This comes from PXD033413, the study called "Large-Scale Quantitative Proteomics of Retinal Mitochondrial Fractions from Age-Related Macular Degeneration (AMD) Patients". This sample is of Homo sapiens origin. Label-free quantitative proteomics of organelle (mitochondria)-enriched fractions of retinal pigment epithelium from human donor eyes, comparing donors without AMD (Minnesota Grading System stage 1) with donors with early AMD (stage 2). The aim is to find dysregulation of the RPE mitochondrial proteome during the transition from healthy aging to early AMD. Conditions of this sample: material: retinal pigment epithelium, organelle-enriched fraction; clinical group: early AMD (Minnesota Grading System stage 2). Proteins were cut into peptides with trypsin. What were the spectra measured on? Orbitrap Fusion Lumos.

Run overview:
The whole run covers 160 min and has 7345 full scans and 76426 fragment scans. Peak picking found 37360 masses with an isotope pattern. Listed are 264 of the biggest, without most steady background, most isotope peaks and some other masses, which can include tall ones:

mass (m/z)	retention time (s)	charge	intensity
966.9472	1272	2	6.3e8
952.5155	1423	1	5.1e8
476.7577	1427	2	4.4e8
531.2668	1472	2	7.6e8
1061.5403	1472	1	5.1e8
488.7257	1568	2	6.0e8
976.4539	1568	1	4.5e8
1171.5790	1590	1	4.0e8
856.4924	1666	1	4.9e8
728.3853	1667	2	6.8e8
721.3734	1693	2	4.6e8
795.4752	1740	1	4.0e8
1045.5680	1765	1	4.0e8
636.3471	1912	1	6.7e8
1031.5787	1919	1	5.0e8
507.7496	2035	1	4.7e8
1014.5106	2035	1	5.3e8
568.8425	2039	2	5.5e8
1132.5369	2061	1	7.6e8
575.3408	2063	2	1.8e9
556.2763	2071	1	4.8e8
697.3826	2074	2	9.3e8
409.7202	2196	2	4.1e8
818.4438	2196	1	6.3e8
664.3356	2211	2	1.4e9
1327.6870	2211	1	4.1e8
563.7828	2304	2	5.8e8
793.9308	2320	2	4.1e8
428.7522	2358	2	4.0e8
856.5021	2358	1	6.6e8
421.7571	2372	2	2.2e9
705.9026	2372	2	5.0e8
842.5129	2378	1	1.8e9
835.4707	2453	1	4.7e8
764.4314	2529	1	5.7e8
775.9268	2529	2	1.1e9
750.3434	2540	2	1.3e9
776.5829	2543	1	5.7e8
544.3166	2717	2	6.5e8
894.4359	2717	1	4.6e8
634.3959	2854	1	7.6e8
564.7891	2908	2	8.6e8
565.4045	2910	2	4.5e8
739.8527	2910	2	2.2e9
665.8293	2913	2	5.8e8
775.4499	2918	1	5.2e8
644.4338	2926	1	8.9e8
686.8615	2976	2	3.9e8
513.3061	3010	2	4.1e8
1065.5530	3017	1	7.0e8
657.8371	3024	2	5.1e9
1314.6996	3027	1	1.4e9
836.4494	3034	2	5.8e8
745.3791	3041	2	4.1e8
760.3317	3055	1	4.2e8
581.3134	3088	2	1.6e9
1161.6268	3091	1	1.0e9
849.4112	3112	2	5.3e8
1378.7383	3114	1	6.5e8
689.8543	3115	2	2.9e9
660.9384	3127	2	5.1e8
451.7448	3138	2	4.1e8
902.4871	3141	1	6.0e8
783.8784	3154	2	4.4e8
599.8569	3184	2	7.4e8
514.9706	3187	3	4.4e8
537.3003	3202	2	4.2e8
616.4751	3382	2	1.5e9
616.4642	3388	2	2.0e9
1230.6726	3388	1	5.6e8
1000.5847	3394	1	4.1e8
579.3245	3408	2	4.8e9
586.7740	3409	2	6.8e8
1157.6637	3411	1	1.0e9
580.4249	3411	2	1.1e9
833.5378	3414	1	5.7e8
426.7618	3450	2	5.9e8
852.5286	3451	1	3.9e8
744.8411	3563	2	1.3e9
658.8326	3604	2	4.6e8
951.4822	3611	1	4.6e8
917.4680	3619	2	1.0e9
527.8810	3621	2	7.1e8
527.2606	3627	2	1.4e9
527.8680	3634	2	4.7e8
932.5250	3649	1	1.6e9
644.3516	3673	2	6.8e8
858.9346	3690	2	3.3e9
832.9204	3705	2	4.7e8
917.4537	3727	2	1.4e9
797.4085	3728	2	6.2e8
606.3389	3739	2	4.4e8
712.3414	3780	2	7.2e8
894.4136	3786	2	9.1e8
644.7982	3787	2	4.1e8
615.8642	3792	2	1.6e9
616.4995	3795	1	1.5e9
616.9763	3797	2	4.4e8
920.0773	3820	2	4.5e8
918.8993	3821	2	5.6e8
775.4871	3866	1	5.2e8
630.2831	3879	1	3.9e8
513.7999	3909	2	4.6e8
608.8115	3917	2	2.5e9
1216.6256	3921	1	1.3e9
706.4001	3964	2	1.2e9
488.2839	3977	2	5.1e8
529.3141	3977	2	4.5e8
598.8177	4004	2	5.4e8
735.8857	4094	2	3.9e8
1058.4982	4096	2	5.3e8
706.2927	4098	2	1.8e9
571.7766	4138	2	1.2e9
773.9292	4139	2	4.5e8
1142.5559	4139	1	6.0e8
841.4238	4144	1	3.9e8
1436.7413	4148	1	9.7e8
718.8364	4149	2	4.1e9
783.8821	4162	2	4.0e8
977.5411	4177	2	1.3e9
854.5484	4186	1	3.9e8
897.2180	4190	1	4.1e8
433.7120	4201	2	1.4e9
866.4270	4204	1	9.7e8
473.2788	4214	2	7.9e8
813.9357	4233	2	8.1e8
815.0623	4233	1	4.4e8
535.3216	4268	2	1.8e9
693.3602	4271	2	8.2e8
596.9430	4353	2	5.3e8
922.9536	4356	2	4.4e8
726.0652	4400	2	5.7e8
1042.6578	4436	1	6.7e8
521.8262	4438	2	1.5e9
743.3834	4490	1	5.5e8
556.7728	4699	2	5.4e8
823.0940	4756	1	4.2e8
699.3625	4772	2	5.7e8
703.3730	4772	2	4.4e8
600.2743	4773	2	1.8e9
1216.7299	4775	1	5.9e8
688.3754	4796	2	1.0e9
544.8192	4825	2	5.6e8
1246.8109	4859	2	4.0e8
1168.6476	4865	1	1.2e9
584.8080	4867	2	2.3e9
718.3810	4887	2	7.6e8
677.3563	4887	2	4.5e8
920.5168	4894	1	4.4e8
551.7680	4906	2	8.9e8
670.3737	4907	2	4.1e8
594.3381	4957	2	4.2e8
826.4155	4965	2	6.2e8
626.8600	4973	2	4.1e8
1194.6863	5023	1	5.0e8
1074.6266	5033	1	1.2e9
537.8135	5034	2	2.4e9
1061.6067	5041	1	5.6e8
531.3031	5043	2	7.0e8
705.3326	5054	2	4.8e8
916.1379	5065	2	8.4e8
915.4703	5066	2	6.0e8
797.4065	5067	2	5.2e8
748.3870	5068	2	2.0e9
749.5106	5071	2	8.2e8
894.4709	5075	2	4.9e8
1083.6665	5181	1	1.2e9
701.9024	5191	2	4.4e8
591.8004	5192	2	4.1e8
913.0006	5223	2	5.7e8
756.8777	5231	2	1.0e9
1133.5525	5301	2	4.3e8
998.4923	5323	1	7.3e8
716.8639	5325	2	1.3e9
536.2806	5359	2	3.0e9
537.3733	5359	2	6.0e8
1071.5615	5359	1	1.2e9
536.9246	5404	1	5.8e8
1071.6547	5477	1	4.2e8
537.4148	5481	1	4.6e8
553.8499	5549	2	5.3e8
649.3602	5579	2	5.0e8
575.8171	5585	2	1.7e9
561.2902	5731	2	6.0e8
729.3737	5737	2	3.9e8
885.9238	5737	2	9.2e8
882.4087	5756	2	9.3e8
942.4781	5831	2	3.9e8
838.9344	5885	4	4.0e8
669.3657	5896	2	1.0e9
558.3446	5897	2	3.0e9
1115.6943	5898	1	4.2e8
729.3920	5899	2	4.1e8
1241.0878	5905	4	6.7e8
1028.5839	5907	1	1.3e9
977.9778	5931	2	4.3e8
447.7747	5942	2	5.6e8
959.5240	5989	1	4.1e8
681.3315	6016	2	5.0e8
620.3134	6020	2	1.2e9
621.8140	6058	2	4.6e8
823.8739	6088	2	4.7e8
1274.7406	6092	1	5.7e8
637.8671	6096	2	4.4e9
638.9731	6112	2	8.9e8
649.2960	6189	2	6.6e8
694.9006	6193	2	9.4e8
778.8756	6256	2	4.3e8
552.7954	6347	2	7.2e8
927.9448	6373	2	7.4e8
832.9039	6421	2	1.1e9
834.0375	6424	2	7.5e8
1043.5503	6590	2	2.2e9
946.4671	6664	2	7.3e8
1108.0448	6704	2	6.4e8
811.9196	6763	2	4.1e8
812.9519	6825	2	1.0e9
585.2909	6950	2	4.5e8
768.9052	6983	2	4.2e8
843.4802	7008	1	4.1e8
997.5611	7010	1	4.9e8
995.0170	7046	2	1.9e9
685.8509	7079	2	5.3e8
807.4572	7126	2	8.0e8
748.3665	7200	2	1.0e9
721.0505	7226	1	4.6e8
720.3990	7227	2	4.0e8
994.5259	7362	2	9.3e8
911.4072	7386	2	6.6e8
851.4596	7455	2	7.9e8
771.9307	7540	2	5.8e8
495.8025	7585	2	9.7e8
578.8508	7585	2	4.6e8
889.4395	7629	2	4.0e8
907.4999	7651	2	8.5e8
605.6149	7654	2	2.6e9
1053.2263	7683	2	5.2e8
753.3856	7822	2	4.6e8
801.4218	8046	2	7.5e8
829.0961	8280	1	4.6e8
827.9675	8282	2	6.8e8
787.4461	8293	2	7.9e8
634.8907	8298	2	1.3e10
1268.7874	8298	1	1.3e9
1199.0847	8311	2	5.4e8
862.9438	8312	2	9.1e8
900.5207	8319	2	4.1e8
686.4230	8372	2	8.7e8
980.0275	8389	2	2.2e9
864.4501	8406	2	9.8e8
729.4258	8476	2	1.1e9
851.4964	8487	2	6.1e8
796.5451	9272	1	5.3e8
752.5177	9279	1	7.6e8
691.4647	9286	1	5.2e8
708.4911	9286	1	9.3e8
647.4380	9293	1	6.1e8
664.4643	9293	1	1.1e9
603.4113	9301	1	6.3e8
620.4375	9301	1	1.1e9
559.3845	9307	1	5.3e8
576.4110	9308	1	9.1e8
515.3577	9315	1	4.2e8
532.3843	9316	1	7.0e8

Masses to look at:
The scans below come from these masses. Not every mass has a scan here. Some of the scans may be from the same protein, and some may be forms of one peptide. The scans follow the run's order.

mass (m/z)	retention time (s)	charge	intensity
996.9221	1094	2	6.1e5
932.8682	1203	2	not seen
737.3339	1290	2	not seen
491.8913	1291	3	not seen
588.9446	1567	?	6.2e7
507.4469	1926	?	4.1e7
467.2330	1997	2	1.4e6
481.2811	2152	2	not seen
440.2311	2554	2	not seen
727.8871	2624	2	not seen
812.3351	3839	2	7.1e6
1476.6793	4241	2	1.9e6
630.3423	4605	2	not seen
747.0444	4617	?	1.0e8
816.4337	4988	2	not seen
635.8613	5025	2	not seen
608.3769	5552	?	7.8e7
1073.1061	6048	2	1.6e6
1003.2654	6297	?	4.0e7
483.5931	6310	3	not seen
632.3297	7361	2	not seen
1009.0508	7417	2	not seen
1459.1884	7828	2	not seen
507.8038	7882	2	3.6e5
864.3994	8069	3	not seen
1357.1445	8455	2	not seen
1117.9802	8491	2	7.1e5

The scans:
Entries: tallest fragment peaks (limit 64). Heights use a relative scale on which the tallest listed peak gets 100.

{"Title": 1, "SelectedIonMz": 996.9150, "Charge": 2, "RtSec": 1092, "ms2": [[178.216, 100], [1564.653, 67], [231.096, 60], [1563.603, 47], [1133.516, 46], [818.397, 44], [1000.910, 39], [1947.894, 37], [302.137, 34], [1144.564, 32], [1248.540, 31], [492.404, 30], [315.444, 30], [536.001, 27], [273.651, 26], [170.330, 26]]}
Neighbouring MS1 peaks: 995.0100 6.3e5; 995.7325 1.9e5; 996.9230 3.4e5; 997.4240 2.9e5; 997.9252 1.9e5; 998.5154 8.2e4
Peptide call: TEAQGEEDDAEGQDQDKK 90%
Peak identities:
- y7, 818.40
- y10, 1133.52
- y11, 1248.54
- b2, 231.10
- b3, 302.14

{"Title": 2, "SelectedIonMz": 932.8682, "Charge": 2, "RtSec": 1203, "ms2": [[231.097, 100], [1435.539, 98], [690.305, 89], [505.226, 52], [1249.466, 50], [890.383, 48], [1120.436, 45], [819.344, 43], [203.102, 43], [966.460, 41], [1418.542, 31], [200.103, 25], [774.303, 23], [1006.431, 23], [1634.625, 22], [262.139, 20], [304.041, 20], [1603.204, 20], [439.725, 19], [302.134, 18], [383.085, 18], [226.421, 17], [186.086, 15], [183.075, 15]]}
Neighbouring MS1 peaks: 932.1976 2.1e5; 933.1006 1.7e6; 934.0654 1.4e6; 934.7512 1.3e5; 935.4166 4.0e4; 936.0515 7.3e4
Compared with scan 1, the neutral mass is about 128.09 Da lighter. Shared peaks include scan 1's b2 and b3. Shifted by that mass: scan 1's y7 to 690.31 (y6 here), y11 to 1120.44 (y10 here).
Peptide call: TEAQGEEDDAEGQDQDK 99%
Peak identities:
- y2, 262.14
- y4, 505.23
- y6, 690.31
- y7, 819.34
- y8, 890.38
- y10, 1120.44
- y11, 1249.47
- y13, 1435.54
- y15, 1634.63
- b2, 231.10
- b3, 302.13
- a2, 203.10
- int QG, 186.09
- int AQ, 200.10

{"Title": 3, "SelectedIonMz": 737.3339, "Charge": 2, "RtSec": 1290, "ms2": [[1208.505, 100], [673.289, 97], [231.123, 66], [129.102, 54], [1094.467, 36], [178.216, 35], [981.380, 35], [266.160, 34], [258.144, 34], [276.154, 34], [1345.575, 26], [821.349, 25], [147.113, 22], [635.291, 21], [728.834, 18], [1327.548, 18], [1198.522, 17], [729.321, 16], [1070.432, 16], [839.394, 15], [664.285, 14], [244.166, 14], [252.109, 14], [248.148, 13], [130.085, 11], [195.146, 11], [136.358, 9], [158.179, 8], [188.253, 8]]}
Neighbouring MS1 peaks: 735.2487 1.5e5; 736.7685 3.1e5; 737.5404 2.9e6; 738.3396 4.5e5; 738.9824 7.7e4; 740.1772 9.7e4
Peptide call: KHNLC(+57.02)GETEEEK 99%
Peak identities:
- y1, 147.11
- y2, 276.15
- y5, 635.29
- y7, 821.35
- y8, 981.38
- y9, 1094.47
- y10, 1208.51
- y11, 1345.58
- y11(2+), 673.29
- b2, 266.16
- b7, 839.39
- b10, 1198.52
- b11, 1327.55
- b11(2+), 664.29
- y1-H2O, 129.10
- y1-NH3, 130.09
- y2-H2O, 258.14
- b2-H2O, 248.15
- p-NH3(2+), 728.83
- int HN, 252.11

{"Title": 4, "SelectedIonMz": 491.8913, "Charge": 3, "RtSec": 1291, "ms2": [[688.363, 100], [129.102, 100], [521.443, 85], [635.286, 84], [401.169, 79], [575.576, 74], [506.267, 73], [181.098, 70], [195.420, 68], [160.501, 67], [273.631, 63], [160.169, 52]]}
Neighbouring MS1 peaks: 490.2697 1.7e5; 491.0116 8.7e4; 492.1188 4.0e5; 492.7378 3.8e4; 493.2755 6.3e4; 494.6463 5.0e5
Peptide call: KHNLC(+57.02)GETEEEK 60% / something unlisted 40%
Peak identities:
- y5, 635.29
- y1-H2O, 129.10

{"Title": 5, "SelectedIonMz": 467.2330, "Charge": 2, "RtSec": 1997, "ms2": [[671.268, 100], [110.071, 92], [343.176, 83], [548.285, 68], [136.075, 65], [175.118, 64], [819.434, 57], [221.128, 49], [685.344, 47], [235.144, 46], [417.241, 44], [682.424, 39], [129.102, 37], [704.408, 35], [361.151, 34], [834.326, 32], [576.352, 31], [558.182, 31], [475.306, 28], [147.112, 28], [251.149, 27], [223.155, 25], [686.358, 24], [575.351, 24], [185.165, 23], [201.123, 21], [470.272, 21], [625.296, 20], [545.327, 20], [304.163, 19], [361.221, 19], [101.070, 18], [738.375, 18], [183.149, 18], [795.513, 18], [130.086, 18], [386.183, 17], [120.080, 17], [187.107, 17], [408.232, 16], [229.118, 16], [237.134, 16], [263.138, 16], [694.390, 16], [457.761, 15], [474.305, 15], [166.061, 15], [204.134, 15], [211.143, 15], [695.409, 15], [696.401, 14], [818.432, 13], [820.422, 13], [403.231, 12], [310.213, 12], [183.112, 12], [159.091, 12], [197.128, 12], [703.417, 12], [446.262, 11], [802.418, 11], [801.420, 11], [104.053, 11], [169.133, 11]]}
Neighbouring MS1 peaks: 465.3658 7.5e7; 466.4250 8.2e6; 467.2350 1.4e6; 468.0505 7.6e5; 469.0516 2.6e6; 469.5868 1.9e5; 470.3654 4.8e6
Peptide call: TFHMLER 99%
Peak identities:
- y1, 175.12
- y2, 304.16
- y3, 417.24
- y4, 548.29
- y5, 685.34
- y5(2+), 343.18
- b3, 386.18
- a2, 221.13
- imm M, 104.05
- imm H, 110.07
- imm F, 120.08

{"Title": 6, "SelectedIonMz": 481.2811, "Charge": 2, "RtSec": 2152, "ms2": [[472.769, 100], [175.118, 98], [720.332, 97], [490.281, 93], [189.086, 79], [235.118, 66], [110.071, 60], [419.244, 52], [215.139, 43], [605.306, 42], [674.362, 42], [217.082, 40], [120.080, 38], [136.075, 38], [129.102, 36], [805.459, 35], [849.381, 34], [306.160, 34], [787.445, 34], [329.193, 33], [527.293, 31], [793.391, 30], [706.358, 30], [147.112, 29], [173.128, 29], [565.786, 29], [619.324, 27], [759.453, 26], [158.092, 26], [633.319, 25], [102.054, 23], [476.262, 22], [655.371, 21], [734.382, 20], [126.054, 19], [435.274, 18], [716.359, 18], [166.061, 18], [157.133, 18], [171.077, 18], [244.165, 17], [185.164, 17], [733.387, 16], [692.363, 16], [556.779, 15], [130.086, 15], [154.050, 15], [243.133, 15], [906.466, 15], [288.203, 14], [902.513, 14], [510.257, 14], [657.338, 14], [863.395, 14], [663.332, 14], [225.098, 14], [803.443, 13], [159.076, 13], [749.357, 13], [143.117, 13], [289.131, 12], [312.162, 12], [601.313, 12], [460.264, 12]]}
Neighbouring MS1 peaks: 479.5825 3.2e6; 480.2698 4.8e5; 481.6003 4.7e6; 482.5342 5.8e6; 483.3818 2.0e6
Peptide call: RLQEFLR 98%
Peak identities:
- y1, 175.12
- y2, 288.20
- y3, 435.27
- y5, 692.36
- y6, 805.46
- b4, 527.29
- b5, 674.36
- b6, 787.45
- y1-NH3, 158.09
- b5-NH3, 657.34
- a6, 759.45
- p-NH3(2+), 472.77
- imm E, 102.05
- imm F, 120.08
Probably mixed in: SEPHSLSSEALMR/3 at m/z 481.90, with b2 217.08, y2 306.16, y3 419.24, y4 490.28, y5 619.32, y6 706.36, y7 793.39, y8 906.47

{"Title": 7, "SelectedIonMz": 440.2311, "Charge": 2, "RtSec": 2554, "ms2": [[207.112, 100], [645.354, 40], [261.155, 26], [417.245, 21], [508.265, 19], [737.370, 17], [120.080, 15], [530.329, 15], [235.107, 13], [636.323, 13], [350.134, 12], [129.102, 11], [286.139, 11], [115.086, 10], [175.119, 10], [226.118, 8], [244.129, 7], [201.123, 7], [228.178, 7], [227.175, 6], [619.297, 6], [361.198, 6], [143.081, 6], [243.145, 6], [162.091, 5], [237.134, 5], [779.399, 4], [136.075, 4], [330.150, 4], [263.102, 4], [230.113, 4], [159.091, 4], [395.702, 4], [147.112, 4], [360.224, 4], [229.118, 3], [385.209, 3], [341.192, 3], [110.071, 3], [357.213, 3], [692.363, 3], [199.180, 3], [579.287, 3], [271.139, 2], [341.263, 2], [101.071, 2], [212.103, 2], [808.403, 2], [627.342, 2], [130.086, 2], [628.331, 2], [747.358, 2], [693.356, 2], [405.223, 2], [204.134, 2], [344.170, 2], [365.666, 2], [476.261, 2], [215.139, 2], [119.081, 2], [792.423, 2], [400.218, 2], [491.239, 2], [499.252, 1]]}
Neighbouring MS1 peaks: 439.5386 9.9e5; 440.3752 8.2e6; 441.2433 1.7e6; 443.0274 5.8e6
Peptide call: SFDIGVNK 99%
Peak identities:
- y1, 147.11
- y2, 261.16
- y3, 360.22
- y4, 417.25
- y5, 530.33
- y6, 645.35
- y7, 792.42
- b2, 235.11
- b3, 350.13
- y1-H2O, 129.10
- y1-NH3, 130.09
- y2-H2O, 243.15
- y2-NH3, 244.13
- y4-NH3, 400.22
- y6-H2O, 627.34
- y6-NH3, 628.33
- a2, 207.11
- int DI-CO, 201.12
- int DI, 229.12
- int FD, 263.10
- int GVN, 271.14
- int DIG, 286.14
- int DIGV, 385.21
- imm F, 120.08
Probably mixed in: AATQFWR/2 at m/z 440.23, with b2 143.08, y1 175.12, y2 361.20, y3 508.27, y4 636.32, y5 737.37, y6 808.40

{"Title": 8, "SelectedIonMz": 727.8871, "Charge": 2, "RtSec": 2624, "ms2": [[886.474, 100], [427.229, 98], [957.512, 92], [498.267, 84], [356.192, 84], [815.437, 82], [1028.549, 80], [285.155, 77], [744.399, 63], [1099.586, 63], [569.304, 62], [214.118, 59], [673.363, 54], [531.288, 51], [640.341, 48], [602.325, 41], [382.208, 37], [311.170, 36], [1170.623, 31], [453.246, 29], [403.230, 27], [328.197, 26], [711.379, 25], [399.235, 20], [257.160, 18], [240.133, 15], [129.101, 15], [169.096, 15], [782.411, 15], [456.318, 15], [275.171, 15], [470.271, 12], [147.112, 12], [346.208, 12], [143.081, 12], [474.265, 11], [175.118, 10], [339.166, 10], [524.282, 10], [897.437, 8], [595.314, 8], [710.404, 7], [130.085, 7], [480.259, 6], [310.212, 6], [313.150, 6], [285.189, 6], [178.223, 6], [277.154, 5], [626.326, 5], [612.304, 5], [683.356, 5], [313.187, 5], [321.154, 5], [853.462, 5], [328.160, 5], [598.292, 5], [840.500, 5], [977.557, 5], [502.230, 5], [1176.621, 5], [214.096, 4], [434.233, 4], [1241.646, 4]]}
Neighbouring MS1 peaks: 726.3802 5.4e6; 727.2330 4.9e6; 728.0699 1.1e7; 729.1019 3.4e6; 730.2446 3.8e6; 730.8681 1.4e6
Peptide call: QLQQAAQEQAALR 90%
Peak identities:
- y1, 175.12
- y7, 815.44
- y8, 886.47
- y9, 957.51
- b4, 498.27
- b5, 569.30
- b6, 640.34
- b8, 897.44
- b4-H2O, 480.26
- a4, 470.27
- int QQA, 328.16

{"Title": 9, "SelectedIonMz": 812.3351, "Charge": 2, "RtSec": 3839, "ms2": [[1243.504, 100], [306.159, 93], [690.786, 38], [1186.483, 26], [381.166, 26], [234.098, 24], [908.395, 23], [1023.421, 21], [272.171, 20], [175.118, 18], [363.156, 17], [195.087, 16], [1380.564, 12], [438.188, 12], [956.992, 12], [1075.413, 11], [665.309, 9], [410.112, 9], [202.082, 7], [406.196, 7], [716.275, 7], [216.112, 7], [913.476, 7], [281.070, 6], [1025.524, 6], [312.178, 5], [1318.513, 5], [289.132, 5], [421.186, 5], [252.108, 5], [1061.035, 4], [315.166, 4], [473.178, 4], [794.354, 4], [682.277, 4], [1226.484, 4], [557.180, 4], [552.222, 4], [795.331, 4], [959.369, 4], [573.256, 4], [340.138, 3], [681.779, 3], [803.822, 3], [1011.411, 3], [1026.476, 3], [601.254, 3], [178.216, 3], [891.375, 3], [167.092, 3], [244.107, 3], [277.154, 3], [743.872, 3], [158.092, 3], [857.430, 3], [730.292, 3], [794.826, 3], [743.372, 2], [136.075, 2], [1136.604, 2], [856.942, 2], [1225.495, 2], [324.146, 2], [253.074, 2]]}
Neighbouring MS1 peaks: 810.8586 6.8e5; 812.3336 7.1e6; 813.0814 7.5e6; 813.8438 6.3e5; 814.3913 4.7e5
Peptide call: GWHGYDNELMDMR 99%
Peak identities:
- y1, 175.12
- y2, 306.16
- y3, 421.19
- y4, 552.22
- y5, 665.31
- y6, 794.35
- y7, 908.40
- y8, 1023.42
- y9, 1186.48
- y10, 1243.50
- y11, 1380.56
- y11(2+), 690.79
- b2, 244.11
- b3, 381.17
- b4, 438.19
- b5, 601.25
- b6, 716.28
- b8, 959.37
- b11, 1318.51
- y1-NH3, 158.09
- y2-NH3, 289.13
- y7-NH3, 891.38
- y10-H2O, 1225.50
- y10-NH3, 1226.48
- y11-H2O(2+), 681.78
- y11-NH3(2+), 682.28
- b3-H2O, 363.16
- a2, 216.11
- a5, 573.26
- p-NH3(2+), 803.82
- int HG-CO, 167.09
- int HG, 195.09
- int WH, 324.15
- int HGYD, 473.18
- imm Y, 136.08

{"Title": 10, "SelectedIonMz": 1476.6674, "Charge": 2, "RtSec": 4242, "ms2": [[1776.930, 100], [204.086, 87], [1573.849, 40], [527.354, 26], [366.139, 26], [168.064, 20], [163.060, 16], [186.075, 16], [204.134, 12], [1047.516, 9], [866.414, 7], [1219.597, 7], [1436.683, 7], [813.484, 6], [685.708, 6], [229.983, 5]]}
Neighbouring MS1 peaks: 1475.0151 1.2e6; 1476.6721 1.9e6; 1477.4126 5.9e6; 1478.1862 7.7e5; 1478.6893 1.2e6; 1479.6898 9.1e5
Peptide call: GVFITN(+1378.48)ETGQPLIGK 90%
Peak identities:
- y2, 204.13
- y5, 527.35
- y8, 813.48
- b10, 1047.52
- ox HexNAc-2H2O, 168.06
- ox HexNAc-H2O, 186.08
- ox HexNAc, 204.09
- ox HexHexNAc, 366.14
- Y0, 1573.85
- Y1, 1776.93

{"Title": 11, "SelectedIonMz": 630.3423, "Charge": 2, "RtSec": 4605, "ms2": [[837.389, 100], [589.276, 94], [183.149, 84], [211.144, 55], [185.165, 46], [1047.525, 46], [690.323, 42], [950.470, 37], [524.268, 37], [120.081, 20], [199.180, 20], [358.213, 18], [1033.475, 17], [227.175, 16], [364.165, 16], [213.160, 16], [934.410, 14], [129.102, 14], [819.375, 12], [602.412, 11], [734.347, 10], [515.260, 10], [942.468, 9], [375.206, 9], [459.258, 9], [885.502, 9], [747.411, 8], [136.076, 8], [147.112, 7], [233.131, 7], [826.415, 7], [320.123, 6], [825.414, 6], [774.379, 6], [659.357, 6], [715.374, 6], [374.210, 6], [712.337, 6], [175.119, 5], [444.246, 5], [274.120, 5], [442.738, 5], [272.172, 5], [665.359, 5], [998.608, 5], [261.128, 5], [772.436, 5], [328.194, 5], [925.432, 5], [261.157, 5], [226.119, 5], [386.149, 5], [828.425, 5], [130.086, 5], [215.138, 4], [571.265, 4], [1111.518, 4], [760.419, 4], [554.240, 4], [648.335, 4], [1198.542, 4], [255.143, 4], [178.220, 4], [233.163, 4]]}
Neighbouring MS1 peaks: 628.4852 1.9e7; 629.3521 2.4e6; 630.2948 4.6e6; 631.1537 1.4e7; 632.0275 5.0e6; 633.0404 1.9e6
Peptide call: VIPLFTPQC(+57.02)GK 99%
Peak identities:
- y1, 147.11
- y3, 364.17
- y5, 589.28
- y6, 690.32
- y7, 837.39
- y8, 950.47
- y9, 1047.53
- y9(2+), 524.27
- b2, 213.16
- y1-H2O, 129.10
- y1-NH3, 130.09
- y7-H2O, 819.38
- y9-H2O(2+), 515.26
- a2, 185.17
- int IP-CO, 183.15
- int IP, 211.14
- int PQ, 226.12
- int LF-CO, 233.16
- int LF, 261.16
- int PLF, 358.21
- int PQC(+57.02), 386.15
- int PLFT, 459.26
- imm F, 120.08

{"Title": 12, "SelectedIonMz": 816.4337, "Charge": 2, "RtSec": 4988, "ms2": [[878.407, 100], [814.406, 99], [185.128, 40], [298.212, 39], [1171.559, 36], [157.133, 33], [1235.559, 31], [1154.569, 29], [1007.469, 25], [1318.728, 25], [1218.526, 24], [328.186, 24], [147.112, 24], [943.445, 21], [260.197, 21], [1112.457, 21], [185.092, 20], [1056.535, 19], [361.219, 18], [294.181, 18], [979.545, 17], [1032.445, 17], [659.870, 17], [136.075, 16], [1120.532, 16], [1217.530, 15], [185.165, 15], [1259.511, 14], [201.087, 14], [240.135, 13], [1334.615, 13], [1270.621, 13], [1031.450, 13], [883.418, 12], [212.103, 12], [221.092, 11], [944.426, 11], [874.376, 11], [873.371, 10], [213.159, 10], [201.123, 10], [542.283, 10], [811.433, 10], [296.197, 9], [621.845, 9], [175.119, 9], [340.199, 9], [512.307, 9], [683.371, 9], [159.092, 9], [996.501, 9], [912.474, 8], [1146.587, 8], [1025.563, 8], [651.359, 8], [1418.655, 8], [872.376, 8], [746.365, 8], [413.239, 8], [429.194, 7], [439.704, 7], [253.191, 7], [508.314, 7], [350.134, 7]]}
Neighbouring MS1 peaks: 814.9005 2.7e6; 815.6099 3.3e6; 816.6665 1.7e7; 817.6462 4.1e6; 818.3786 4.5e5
Peptide call: (+42.01)-AAEPNKTEIQTLFK 90%
Peak identities:
- y1, 147.11
- y2, 294.18
- y4, 508.31
- y8, 979.55
- y11, 1318.73
- y11(2+), 659.87
- b2, 185.09
- b8, 883.42
- b9, 996.50
- y11-NH3(2+), 651.36
Probably mixed in: AILVDLEPGTM(+15.99)DSVR/2 at m/z 816.42, with y1 175.12, b2 185.13, b3 298.21, y3 361.22, b5 512.31, y8 878.41, y10 1120.53, y11 1235.56

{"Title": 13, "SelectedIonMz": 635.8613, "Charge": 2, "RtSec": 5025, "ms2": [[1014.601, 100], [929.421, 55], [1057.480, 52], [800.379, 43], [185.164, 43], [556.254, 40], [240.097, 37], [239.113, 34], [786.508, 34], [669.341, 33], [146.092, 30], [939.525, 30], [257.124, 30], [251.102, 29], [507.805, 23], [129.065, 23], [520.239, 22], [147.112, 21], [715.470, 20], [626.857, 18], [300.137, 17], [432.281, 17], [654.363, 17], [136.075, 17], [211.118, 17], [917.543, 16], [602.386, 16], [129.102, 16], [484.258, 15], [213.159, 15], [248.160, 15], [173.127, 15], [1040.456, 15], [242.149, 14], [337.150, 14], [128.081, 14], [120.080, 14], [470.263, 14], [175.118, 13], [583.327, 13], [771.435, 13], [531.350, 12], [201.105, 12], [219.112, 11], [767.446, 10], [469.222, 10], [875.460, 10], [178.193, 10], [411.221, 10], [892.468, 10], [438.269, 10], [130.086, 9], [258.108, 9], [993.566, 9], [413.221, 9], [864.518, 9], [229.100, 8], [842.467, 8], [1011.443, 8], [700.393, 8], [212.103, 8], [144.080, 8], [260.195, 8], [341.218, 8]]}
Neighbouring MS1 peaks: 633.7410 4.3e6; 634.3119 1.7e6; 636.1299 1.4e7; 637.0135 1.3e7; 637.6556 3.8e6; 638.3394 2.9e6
Peptide call: QQPMALAVALTK 99%
Peak identities:
- y1, 147.11
- y2, 248.16
- y4, 432.28
- y5, 531.35
- y6, 602.39
- y7, 715.47
- y8, 786.51
- y9, 917.54
- y10, 1014.60
- y10(2+), 507.81
- b2, 257.12
- b5, 556.25
- b6, 669.34
- y1-H2O, 129.10
- y1-NH3, 130.09
- b2-H2O, 239.11
- b2-NH3, 240.10
- b3-NH3, 337.15
- b9-H2O, 892.47
- p-H2O(2+), 626.86
- int PM-CO, 201.11
- int PM, 229.10
- int AVA, 242.15
- int PMA, 300.14
- int PMAL, 413.22
- int PMALA, 484.26
- int PMALAV, 583.33
Probably mixed in: VLQEMLSMYR/2 at m/z 635.32, with y1 175.12, b2 213.16, b3 341.22, y3 469.22, b4 470.26, y6 800.38, y7 929.42, y8 1057.48

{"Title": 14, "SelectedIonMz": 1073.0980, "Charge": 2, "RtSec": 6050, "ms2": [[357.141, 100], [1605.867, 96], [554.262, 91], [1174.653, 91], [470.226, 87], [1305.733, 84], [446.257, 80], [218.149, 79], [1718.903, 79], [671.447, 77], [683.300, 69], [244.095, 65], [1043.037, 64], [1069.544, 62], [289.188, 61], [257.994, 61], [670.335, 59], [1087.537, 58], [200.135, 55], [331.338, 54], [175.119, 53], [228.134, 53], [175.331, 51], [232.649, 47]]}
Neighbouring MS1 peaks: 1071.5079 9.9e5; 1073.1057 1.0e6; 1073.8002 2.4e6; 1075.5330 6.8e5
Peptide call: KAVQLTQAMDTSTVGVLLAAK 90%
Peak identities:
- y2, 218.15
- y3, 289.19
- y7, 671.45
- y12, 1174.65
- y13, 1305.73
- y16, 1605.87
- y17, 1718.90
- b10-NH3, 1069.54

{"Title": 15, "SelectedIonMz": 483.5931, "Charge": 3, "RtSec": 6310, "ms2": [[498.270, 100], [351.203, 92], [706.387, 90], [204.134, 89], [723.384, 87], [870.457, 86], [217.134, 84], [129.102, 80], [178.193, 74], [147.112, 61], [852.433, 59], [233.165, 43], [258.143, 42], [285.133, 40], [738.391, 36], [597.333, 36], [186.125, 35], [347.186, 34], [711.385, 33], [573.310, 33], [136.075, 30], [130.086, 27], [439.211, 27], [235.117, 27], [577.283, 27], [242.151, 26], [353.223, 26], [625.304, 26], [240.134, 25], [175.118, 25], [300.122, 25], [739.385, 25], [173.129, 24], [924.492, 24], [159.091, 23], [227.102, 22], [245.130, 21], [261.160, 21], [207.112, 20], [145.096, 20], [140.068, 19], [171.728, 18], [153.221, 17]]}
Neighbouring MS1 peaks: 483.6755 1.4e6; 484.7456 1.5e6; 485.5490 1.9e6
Peptide call: FGPHVSLNVFFGK 99%
Peak identities:
- y1, 147.11
- y2, 204.13
- y3, 351.20
- y4, 498.27
- y5, 597.33
- y6, 711.39
- b4, 439.21
- b6, 625.30
- b7, 738.39
- b8, 852.43
- y1-H2O, 129.10
- y1-NH3, 130.09
- y2-H2O, 186.13

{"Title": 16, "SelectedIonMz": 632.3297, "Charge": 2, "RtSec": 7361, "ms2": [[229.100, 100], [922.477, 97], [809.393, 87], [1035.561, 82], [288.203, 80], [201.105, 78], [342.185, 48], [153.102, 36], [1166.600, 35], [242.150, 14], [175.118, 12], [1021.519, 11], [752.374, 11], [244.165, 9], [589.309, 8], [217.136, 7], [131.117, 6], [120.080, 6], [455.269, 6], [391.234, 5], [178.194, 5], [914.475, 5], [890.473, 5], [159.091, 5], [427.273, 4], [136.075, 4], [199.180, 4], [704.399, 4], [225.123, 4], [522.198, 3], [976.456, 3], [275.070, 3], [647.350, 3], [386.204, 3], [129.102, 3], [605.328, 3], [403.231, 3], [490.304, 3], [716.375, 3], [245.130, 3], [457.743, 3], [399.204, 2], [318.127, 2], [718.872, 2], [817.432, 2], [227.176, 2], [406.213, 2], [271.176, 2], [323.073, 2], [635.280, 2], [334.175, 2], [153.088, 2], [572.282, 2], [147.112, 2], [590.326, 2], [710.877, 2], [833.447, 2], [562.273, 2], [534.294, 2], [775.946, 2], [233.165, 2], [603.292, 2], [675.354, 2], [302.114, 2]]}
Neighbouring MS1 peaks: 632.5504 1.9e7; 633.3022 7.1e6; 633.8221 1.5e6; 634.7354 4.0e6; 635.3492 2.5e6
Peptide call: PMILGYWDIR 99%
Peak identities:
- y1, 175.12
- y2, 288.20
- y3, 403.23
- y4, 589.31
- y5, 752.37
- y6, 809.39
- y7, 922.48
- y8, 1035.56
- y9, 1166.60
- b2, 229.10
- b3, 342.19
- b4, 455.27
- b6, 675.35
- b8, 976.46
- y2-NH3, 271.18
- y3-NH3, 386.20
- y4-NH3, 572.28
- a2, 201.11
- a4, 427.27
- int IL-CO, 199.18
- int MI-CO, 217.14
- int IL, 227.18
- int MI, 245.13
- int WD, 302.11
- int LGY, 334.18
- int GYWD, 522.20
- imm Y, 136.08
- imm W, 159.09

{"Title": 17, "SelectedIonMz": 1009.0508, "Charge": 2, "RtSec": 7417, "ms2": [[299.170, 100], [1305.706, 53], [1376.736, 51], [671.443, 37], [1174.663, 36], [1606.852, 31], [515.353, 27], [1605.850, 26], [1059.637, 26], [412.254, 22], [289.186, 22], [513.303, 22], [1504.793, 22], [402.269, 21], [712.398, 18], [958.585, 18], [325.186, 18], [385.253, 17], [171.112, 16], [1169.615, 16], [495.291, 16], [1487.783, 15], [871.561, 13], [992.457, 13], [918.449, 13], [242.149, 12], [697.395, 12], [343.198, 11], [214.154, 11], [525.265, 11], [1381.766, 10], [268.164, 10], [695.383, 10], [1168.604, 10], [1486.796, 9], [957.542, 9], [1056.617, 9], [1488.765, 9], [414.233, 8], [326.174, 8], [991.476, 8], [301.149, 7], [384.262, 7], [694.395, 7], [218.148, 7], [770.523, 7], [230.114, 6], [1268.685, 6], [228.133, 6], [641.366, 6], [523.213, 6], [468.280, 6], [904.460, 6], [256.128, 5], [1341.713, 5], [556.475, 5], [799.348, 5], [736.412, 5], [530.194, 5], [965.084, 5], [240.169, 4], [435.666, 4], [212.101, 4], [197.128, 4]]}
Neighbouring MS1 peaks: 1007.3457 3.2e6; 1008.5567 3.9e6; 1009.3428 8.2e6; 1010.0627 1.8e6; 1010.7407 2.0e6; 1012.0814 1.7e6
Relative to scan 14, this peptide measures about 128.09 Da lighter. Shared peaks include that scan's y2, y3, y7, y12, y13 and y16.
Peptide call: AVQLTQAMDTSTVGVLLAAK 99%
Peak identities:
- y2, 218.15
- y3, 289.19
- y4, 402.27
- y5, 515.35
- y7, 671.44
- y9, 871.56
- y10, 958.59
- y11, 1059.64
- y12, 1174.66
- y13, 1305.71
- y14, 1376.74
- y15, 1504.79
- y16, 1605.85
- b2, 171.11
- b3, 299.17
- b4, 412.25
- b5, 513.30
- b6, 641.37
- b7, 712.40
- y4-H2O, 384.26
- y15-H2O, 1486.80
- y15-NH3, 1487.78
- b5-H2O, 495.29
- b7-H2O, 694.40
- int TQ-H2O, 212.10
- int QL-CO, 214.15
- int VQ, 228.13
- int TQ, 230.11
- int QL, 242.15
- int TQA, 301.15
- int QLT-H2O, 325.19
- int QLT, 343.20
- int LTQA, 414.23
- y16 M+1, 1606.85

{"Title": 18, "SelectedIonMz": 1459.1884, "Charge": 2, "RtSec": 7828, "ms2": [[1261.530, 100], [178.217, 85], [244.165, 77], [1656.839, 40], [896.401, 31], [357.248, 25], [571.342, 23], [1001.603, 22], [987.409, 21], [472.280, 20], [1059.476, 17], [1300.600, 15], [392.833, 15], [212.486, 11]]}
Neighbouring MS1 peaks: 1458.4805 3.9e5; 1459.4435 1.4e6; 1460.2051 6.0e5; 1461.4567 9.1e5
Peptide call: (-17.03)-QGKPQSATDYSDPDNVDDGLFIVDIPK 90%
Peak identities:
- y2, 244.17
- y3, 357.25
- y4, 472.28
- y5, 571.34
- y9, 1001.60
- y15, 1656.84
- b9, 896.40
- b10, 1059.48
- b12, 1261.53
- b19(2+), 987.41

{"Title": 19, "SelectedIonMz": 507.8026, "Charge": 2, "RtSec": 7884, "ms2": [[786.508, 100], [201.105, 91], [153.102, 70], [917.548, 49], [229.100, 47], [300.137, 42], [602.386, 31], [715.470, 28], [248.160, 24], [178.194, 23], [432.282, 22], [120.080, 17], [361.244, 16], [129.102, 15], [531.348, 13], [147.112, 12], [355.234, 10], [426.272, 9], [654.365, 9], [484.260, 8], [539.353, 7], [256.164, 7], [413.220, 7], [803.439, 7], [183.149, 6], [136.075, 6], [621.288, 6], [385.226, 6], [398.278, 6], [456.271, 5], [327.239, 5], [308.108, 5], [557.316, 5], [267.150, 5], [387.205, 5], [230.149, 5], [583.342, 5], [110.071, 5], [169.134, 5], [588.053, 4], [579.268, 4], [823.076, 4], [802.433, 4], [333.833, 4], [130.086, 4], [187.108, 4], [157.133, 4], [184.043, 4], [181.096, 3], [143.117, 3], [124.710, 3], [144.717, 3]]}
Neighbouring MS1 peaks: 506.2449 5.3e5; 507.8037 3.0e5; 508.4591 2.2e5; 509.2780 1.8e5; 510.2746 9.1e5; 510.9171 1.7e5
Compared with scan 13, the neutral mass is about 256.12 Da lighter. Shared peaks include scan 13's y1, y2, y4, y5, y6, y7, y8 and y9. Shifted by that mass: that scan's b5 to 300.14 (b3 here), b6 to 413.22 (b4 here).
Peptide call: PMALAVALTK 99%
Peak identities:
- y1, 147.11
- y2, 248.16
- y3, 361.24
- y4, 432.28
- y5, 531.35
- y6, 602.39
- y7, 715.47
- y8, 786.51
- y9, 917.55
- b2, 229.10
- b3, 300.14
- b4, 413.22
- b5, 484.26
- b7, 654.37
- y1-H2O, 129.10
- y1-NH3, 130.09
- y2-H2O, 230.15
- a2, 201.11
- a4, 385.23
- int ALA, 256.16
- int ALAV, 355.23
- int MALA, 387.21

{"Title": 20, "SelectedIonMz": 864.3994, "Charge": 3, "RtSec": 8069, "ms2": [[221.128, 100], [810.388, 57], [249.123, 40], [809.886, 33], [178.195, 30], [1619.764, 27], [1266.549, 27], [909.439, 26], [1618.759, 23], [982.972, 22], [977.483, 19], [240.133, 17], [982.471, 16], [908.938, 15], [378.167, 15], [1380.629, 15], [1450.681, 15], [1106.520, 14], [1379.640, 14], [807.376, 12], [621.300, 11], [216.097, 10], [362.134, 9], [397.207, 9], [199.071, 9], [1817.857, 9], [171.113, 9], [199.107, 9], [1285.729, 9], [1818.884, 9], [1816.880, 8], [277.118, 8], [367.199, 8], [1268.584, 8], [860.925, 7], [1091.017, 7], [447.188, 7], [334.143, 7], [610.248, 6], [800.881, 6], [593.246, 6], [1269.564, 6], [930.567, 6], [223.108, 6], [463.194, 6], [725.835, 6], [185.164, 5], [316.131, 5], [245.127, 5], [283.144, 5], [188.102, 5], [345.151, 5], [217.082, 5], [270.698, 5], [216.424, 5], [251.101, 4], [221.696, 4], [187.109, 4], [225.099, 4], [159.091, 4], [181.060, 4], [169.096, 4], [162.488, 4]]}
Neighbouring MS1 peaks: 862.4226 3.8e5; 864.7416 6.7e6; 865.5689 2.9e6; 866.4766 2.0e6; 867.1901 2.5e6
Peptide call: TFESYFPTPAALC(+57.02)EGLWSHSYK 99%
Peak identities:
- y3, 397.21
- y3(2+), 199.11
- y5, 621.30
- y6, 807.38
- y8, 977.48
- y9, 1106.52
- y10, 1266.55
- y11, 1379.64
- y12, 1450.68
- y12(2+), 725.84
- y14, 1618.76
- y14(2+), 809.89
- y16, 1816.88
- y16(2+), 908.94
- y17(2+), 982.47
- b2, 249.12
- b3, 378.17
- y14-H2O(2+), 800.88
- b4-H2O, 447.19
- b5-H2O, 610.25
- a2, 221.13
- int PA, 169.10
- int GL, 171.11
- int ES-H2O, 199.07
- int ES, 217.08
- int SY-CO, 223.11
- int SH, 225.10
- int PAA, 240.13
- int FP, 245.13
- int SY, 251.10
- int FE, 277.12
- int PTPA, 367.20
- imm W, 159.09
- y14(2+) M+1, 810.39
- y16(2+) M+1, 909.44
- y17(2+) M+1, 982.97
- y14 M+1, 1619.76

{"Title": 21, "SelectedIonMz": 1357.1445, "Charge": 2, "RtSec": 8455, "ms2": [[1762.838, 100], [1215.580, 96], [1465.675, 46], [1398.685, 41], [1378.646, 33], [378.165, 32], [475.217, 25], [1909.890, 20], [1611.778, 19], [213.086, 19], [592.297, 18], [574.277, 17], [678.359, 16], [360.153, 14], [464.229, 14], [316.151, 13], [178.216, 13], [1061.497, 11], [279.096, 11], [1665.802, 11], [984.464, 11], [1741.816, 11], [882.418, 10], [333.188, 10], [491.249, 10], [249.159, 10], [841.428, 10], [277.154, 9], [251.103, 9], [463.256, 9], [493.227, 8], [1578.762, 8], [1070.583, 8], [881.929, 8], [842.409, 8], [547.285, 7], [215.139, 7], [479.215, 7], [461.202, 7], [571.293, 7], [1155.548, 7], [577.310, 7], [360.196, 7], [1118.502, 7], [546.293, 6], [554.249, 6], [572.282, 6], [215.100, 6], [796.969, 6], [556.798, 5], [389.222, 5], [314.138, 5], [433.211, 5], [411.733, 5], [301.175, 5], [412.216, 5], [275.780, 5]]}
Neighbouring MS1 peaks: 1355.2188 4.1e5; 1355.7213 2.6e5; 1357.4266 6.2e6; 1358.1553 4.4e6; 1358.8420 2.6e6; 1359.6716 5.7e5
Peptide call: VDYLTPDFPSLSYPNYYTLMTGR 99%
Peak identities:
- y3, 333.19
- y4, 464.23
- y5, 577.31
- y6, 678.36
- y7, 841.43
- y10, 1215.58
- y11, 1378.65
- y12, 1465.68
- y13, 1578.76
- y14, 1665.80
- y15, 1762.84
- y15(2+), 881.93
- y16, 1909.89
- y18(2+), 1061.50
- b2, 215.10
- b3, 378.17
- b4, 491.25
- b5, 592.30
- b3-H2O, 360.15
- a4, 463.26
- int PD, 213.09
- int LT, 215.14
- int YL-CO, 249.16
- int SY, 251.10
- int YL, 277.15
- int DY, 279.10
- int TPDF, 461.20
- int DYLT, 493.23

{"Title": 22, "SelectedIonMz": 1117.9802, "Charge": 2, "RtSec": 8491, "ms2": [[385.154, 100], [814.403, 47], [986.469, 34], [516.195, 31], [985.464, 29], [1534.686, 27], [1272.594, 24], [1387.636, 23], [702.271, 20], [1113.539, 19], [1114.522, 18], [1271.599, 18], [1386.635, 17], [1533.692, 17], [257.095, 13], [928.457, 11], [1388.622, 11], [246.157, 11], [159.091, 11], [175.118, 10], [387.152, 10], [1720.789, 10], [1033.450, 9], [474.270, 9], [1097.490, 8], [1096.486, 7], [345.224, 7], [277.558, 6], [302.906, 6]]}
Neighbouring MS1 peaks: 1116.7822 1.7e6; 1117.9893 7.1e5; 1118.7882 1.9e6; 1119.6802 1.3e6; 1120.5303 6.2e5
Peptide call: C(+39.99)IQMWFDSAQGNPNEEVAR 75% / something unlisted 25%
Peak identities:
- y1, 175.12
- y2, 246.16
- y3, 345.22
- y4, 474.27
- y7, 814.40
- y8, 928.46
- y9, 985.46
- y10, 1113.54
- y12, 1271.60
- y13, 1386.64
- y14, 1533.69
- b2, 257.10
- b3, 385.15
- b4, 516.20
- b5, 702.27
- y10-NH3, 1096.49
- imm W, 159.09
- y9 M+1, 986.47
- y10-NH3 M+1, 1097.49
- y12 M+1, 1272.59
- y13 M+1, 1387.64
- y14 M+1, 1534.69

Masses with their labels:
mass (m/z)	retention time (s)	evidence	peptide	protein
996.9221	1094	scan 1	TEAQGEEDDAEGQDQDKK	AP3D1 (or a close relative)
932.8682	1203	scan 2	TEAQGEEDDAEGQDQDK	AP3D1 (or a close relative)
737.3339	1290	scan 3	KHNLC(+57.02)GETEEEK	GSTM1 (or a close relative)
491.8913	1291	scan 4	KHNLC(+57.02)GETEEEK (uncertain)	GSTM1 (or a close relative), if the peptide is right
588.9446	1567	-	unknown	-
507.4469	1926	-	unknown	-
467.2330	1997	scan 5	TFHMLER	FIBP
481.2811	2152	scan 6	RLQEFLR	CEMIP2
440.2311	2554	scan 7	SFDIGVNK	ENPP6
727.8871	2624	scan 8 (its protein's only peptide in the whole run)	QLQQAAQEQAALR	PCNT (rests on one peptide)
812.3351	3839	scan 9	GWHGYDNELMDMR	ENPP6
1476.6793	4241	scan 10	GVFITN(+1378.48)ETGQPLIGK	GAA
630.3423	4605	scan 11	VIPLFTPQC(+57.02)GK	ADH1B (or a close relative)
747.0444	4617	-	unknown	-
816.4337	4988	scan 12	(+42.01)-AAEPNKTEIQTLFK	ARFGAP2
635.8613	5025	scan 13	QQPMALAVALTK	GAA
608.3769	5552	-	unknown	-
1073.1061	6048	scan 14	KAVQLTQAMDTSTVGVLLAAK	SEC31A
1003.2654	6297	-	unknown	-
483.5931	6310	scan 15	FGPHVSLNVFFGK	CEMIP2
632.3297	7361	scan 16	PMILGYWDIR	GSTM1
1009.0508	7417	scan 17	AVQLTQAMDTSTVGVLLAAK	SEC31A
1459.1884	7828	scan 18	(-17.03)-QGKPQSATDYSDPDNVDDGLFIVDIPK	MIA3
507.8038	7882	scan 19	PMALAVALTK	GAA
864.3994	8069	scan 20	TFESYFPTPAALC(+57.02)EGLWSHSYK	FOLR2
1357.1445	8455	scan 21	VDYLTPDFPSLSYPNYYTLMTGR	ENPP6
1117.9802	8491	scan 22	C(+39.99)IQMWFDSAQGNPNEEVAR (uncertain)	FOLR2, if the peptide is right

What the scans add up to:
- Scans 1 and 2: 2 peptides of Isoform 5 of AP-3 complex subunit delta-1 (AP3D1, O14617-5). These scans cover residues 913-930 of its 1215 residues. Each could also come from a close relative.
- Scans 3 and 16: 2 peptides of Glutathione S-transferase Mu 1 (GSTM1, P09488). These scans cover residues 2-11 and 83-94 of its 218 residues. 1 of the peptides could also come from a close relative. Scan 4 may belong here too.
- Scans 6 and 15: 2 peptides of Cell surface hyaluronidase CEMIP2 (CEMIP2, Q9UHN6). These scans cover residues 296-302 and 920-932 of its 1383 residues.
- Scans 7, 9 and 21: 3 peptides of Glycerophosphocholine cholinephosphodiesterase ENPP6 (ENPP6, Q6UWR7). These scans cover residues 60-82, 102-109 and 352-364 of its 440 residues.
- Scans 10, 13 and 19: 3 peptides of Lysosomal alpha-glucosidase (GAA, P10253). These scans cover residues 465-479 and 838-849 of its 952 residues.
- Scans 14 and 17: 2 peptides of Protein transport protein Sec31A (SEC31A, O94979). These scans cover residues 729-749 of its 1220 residues.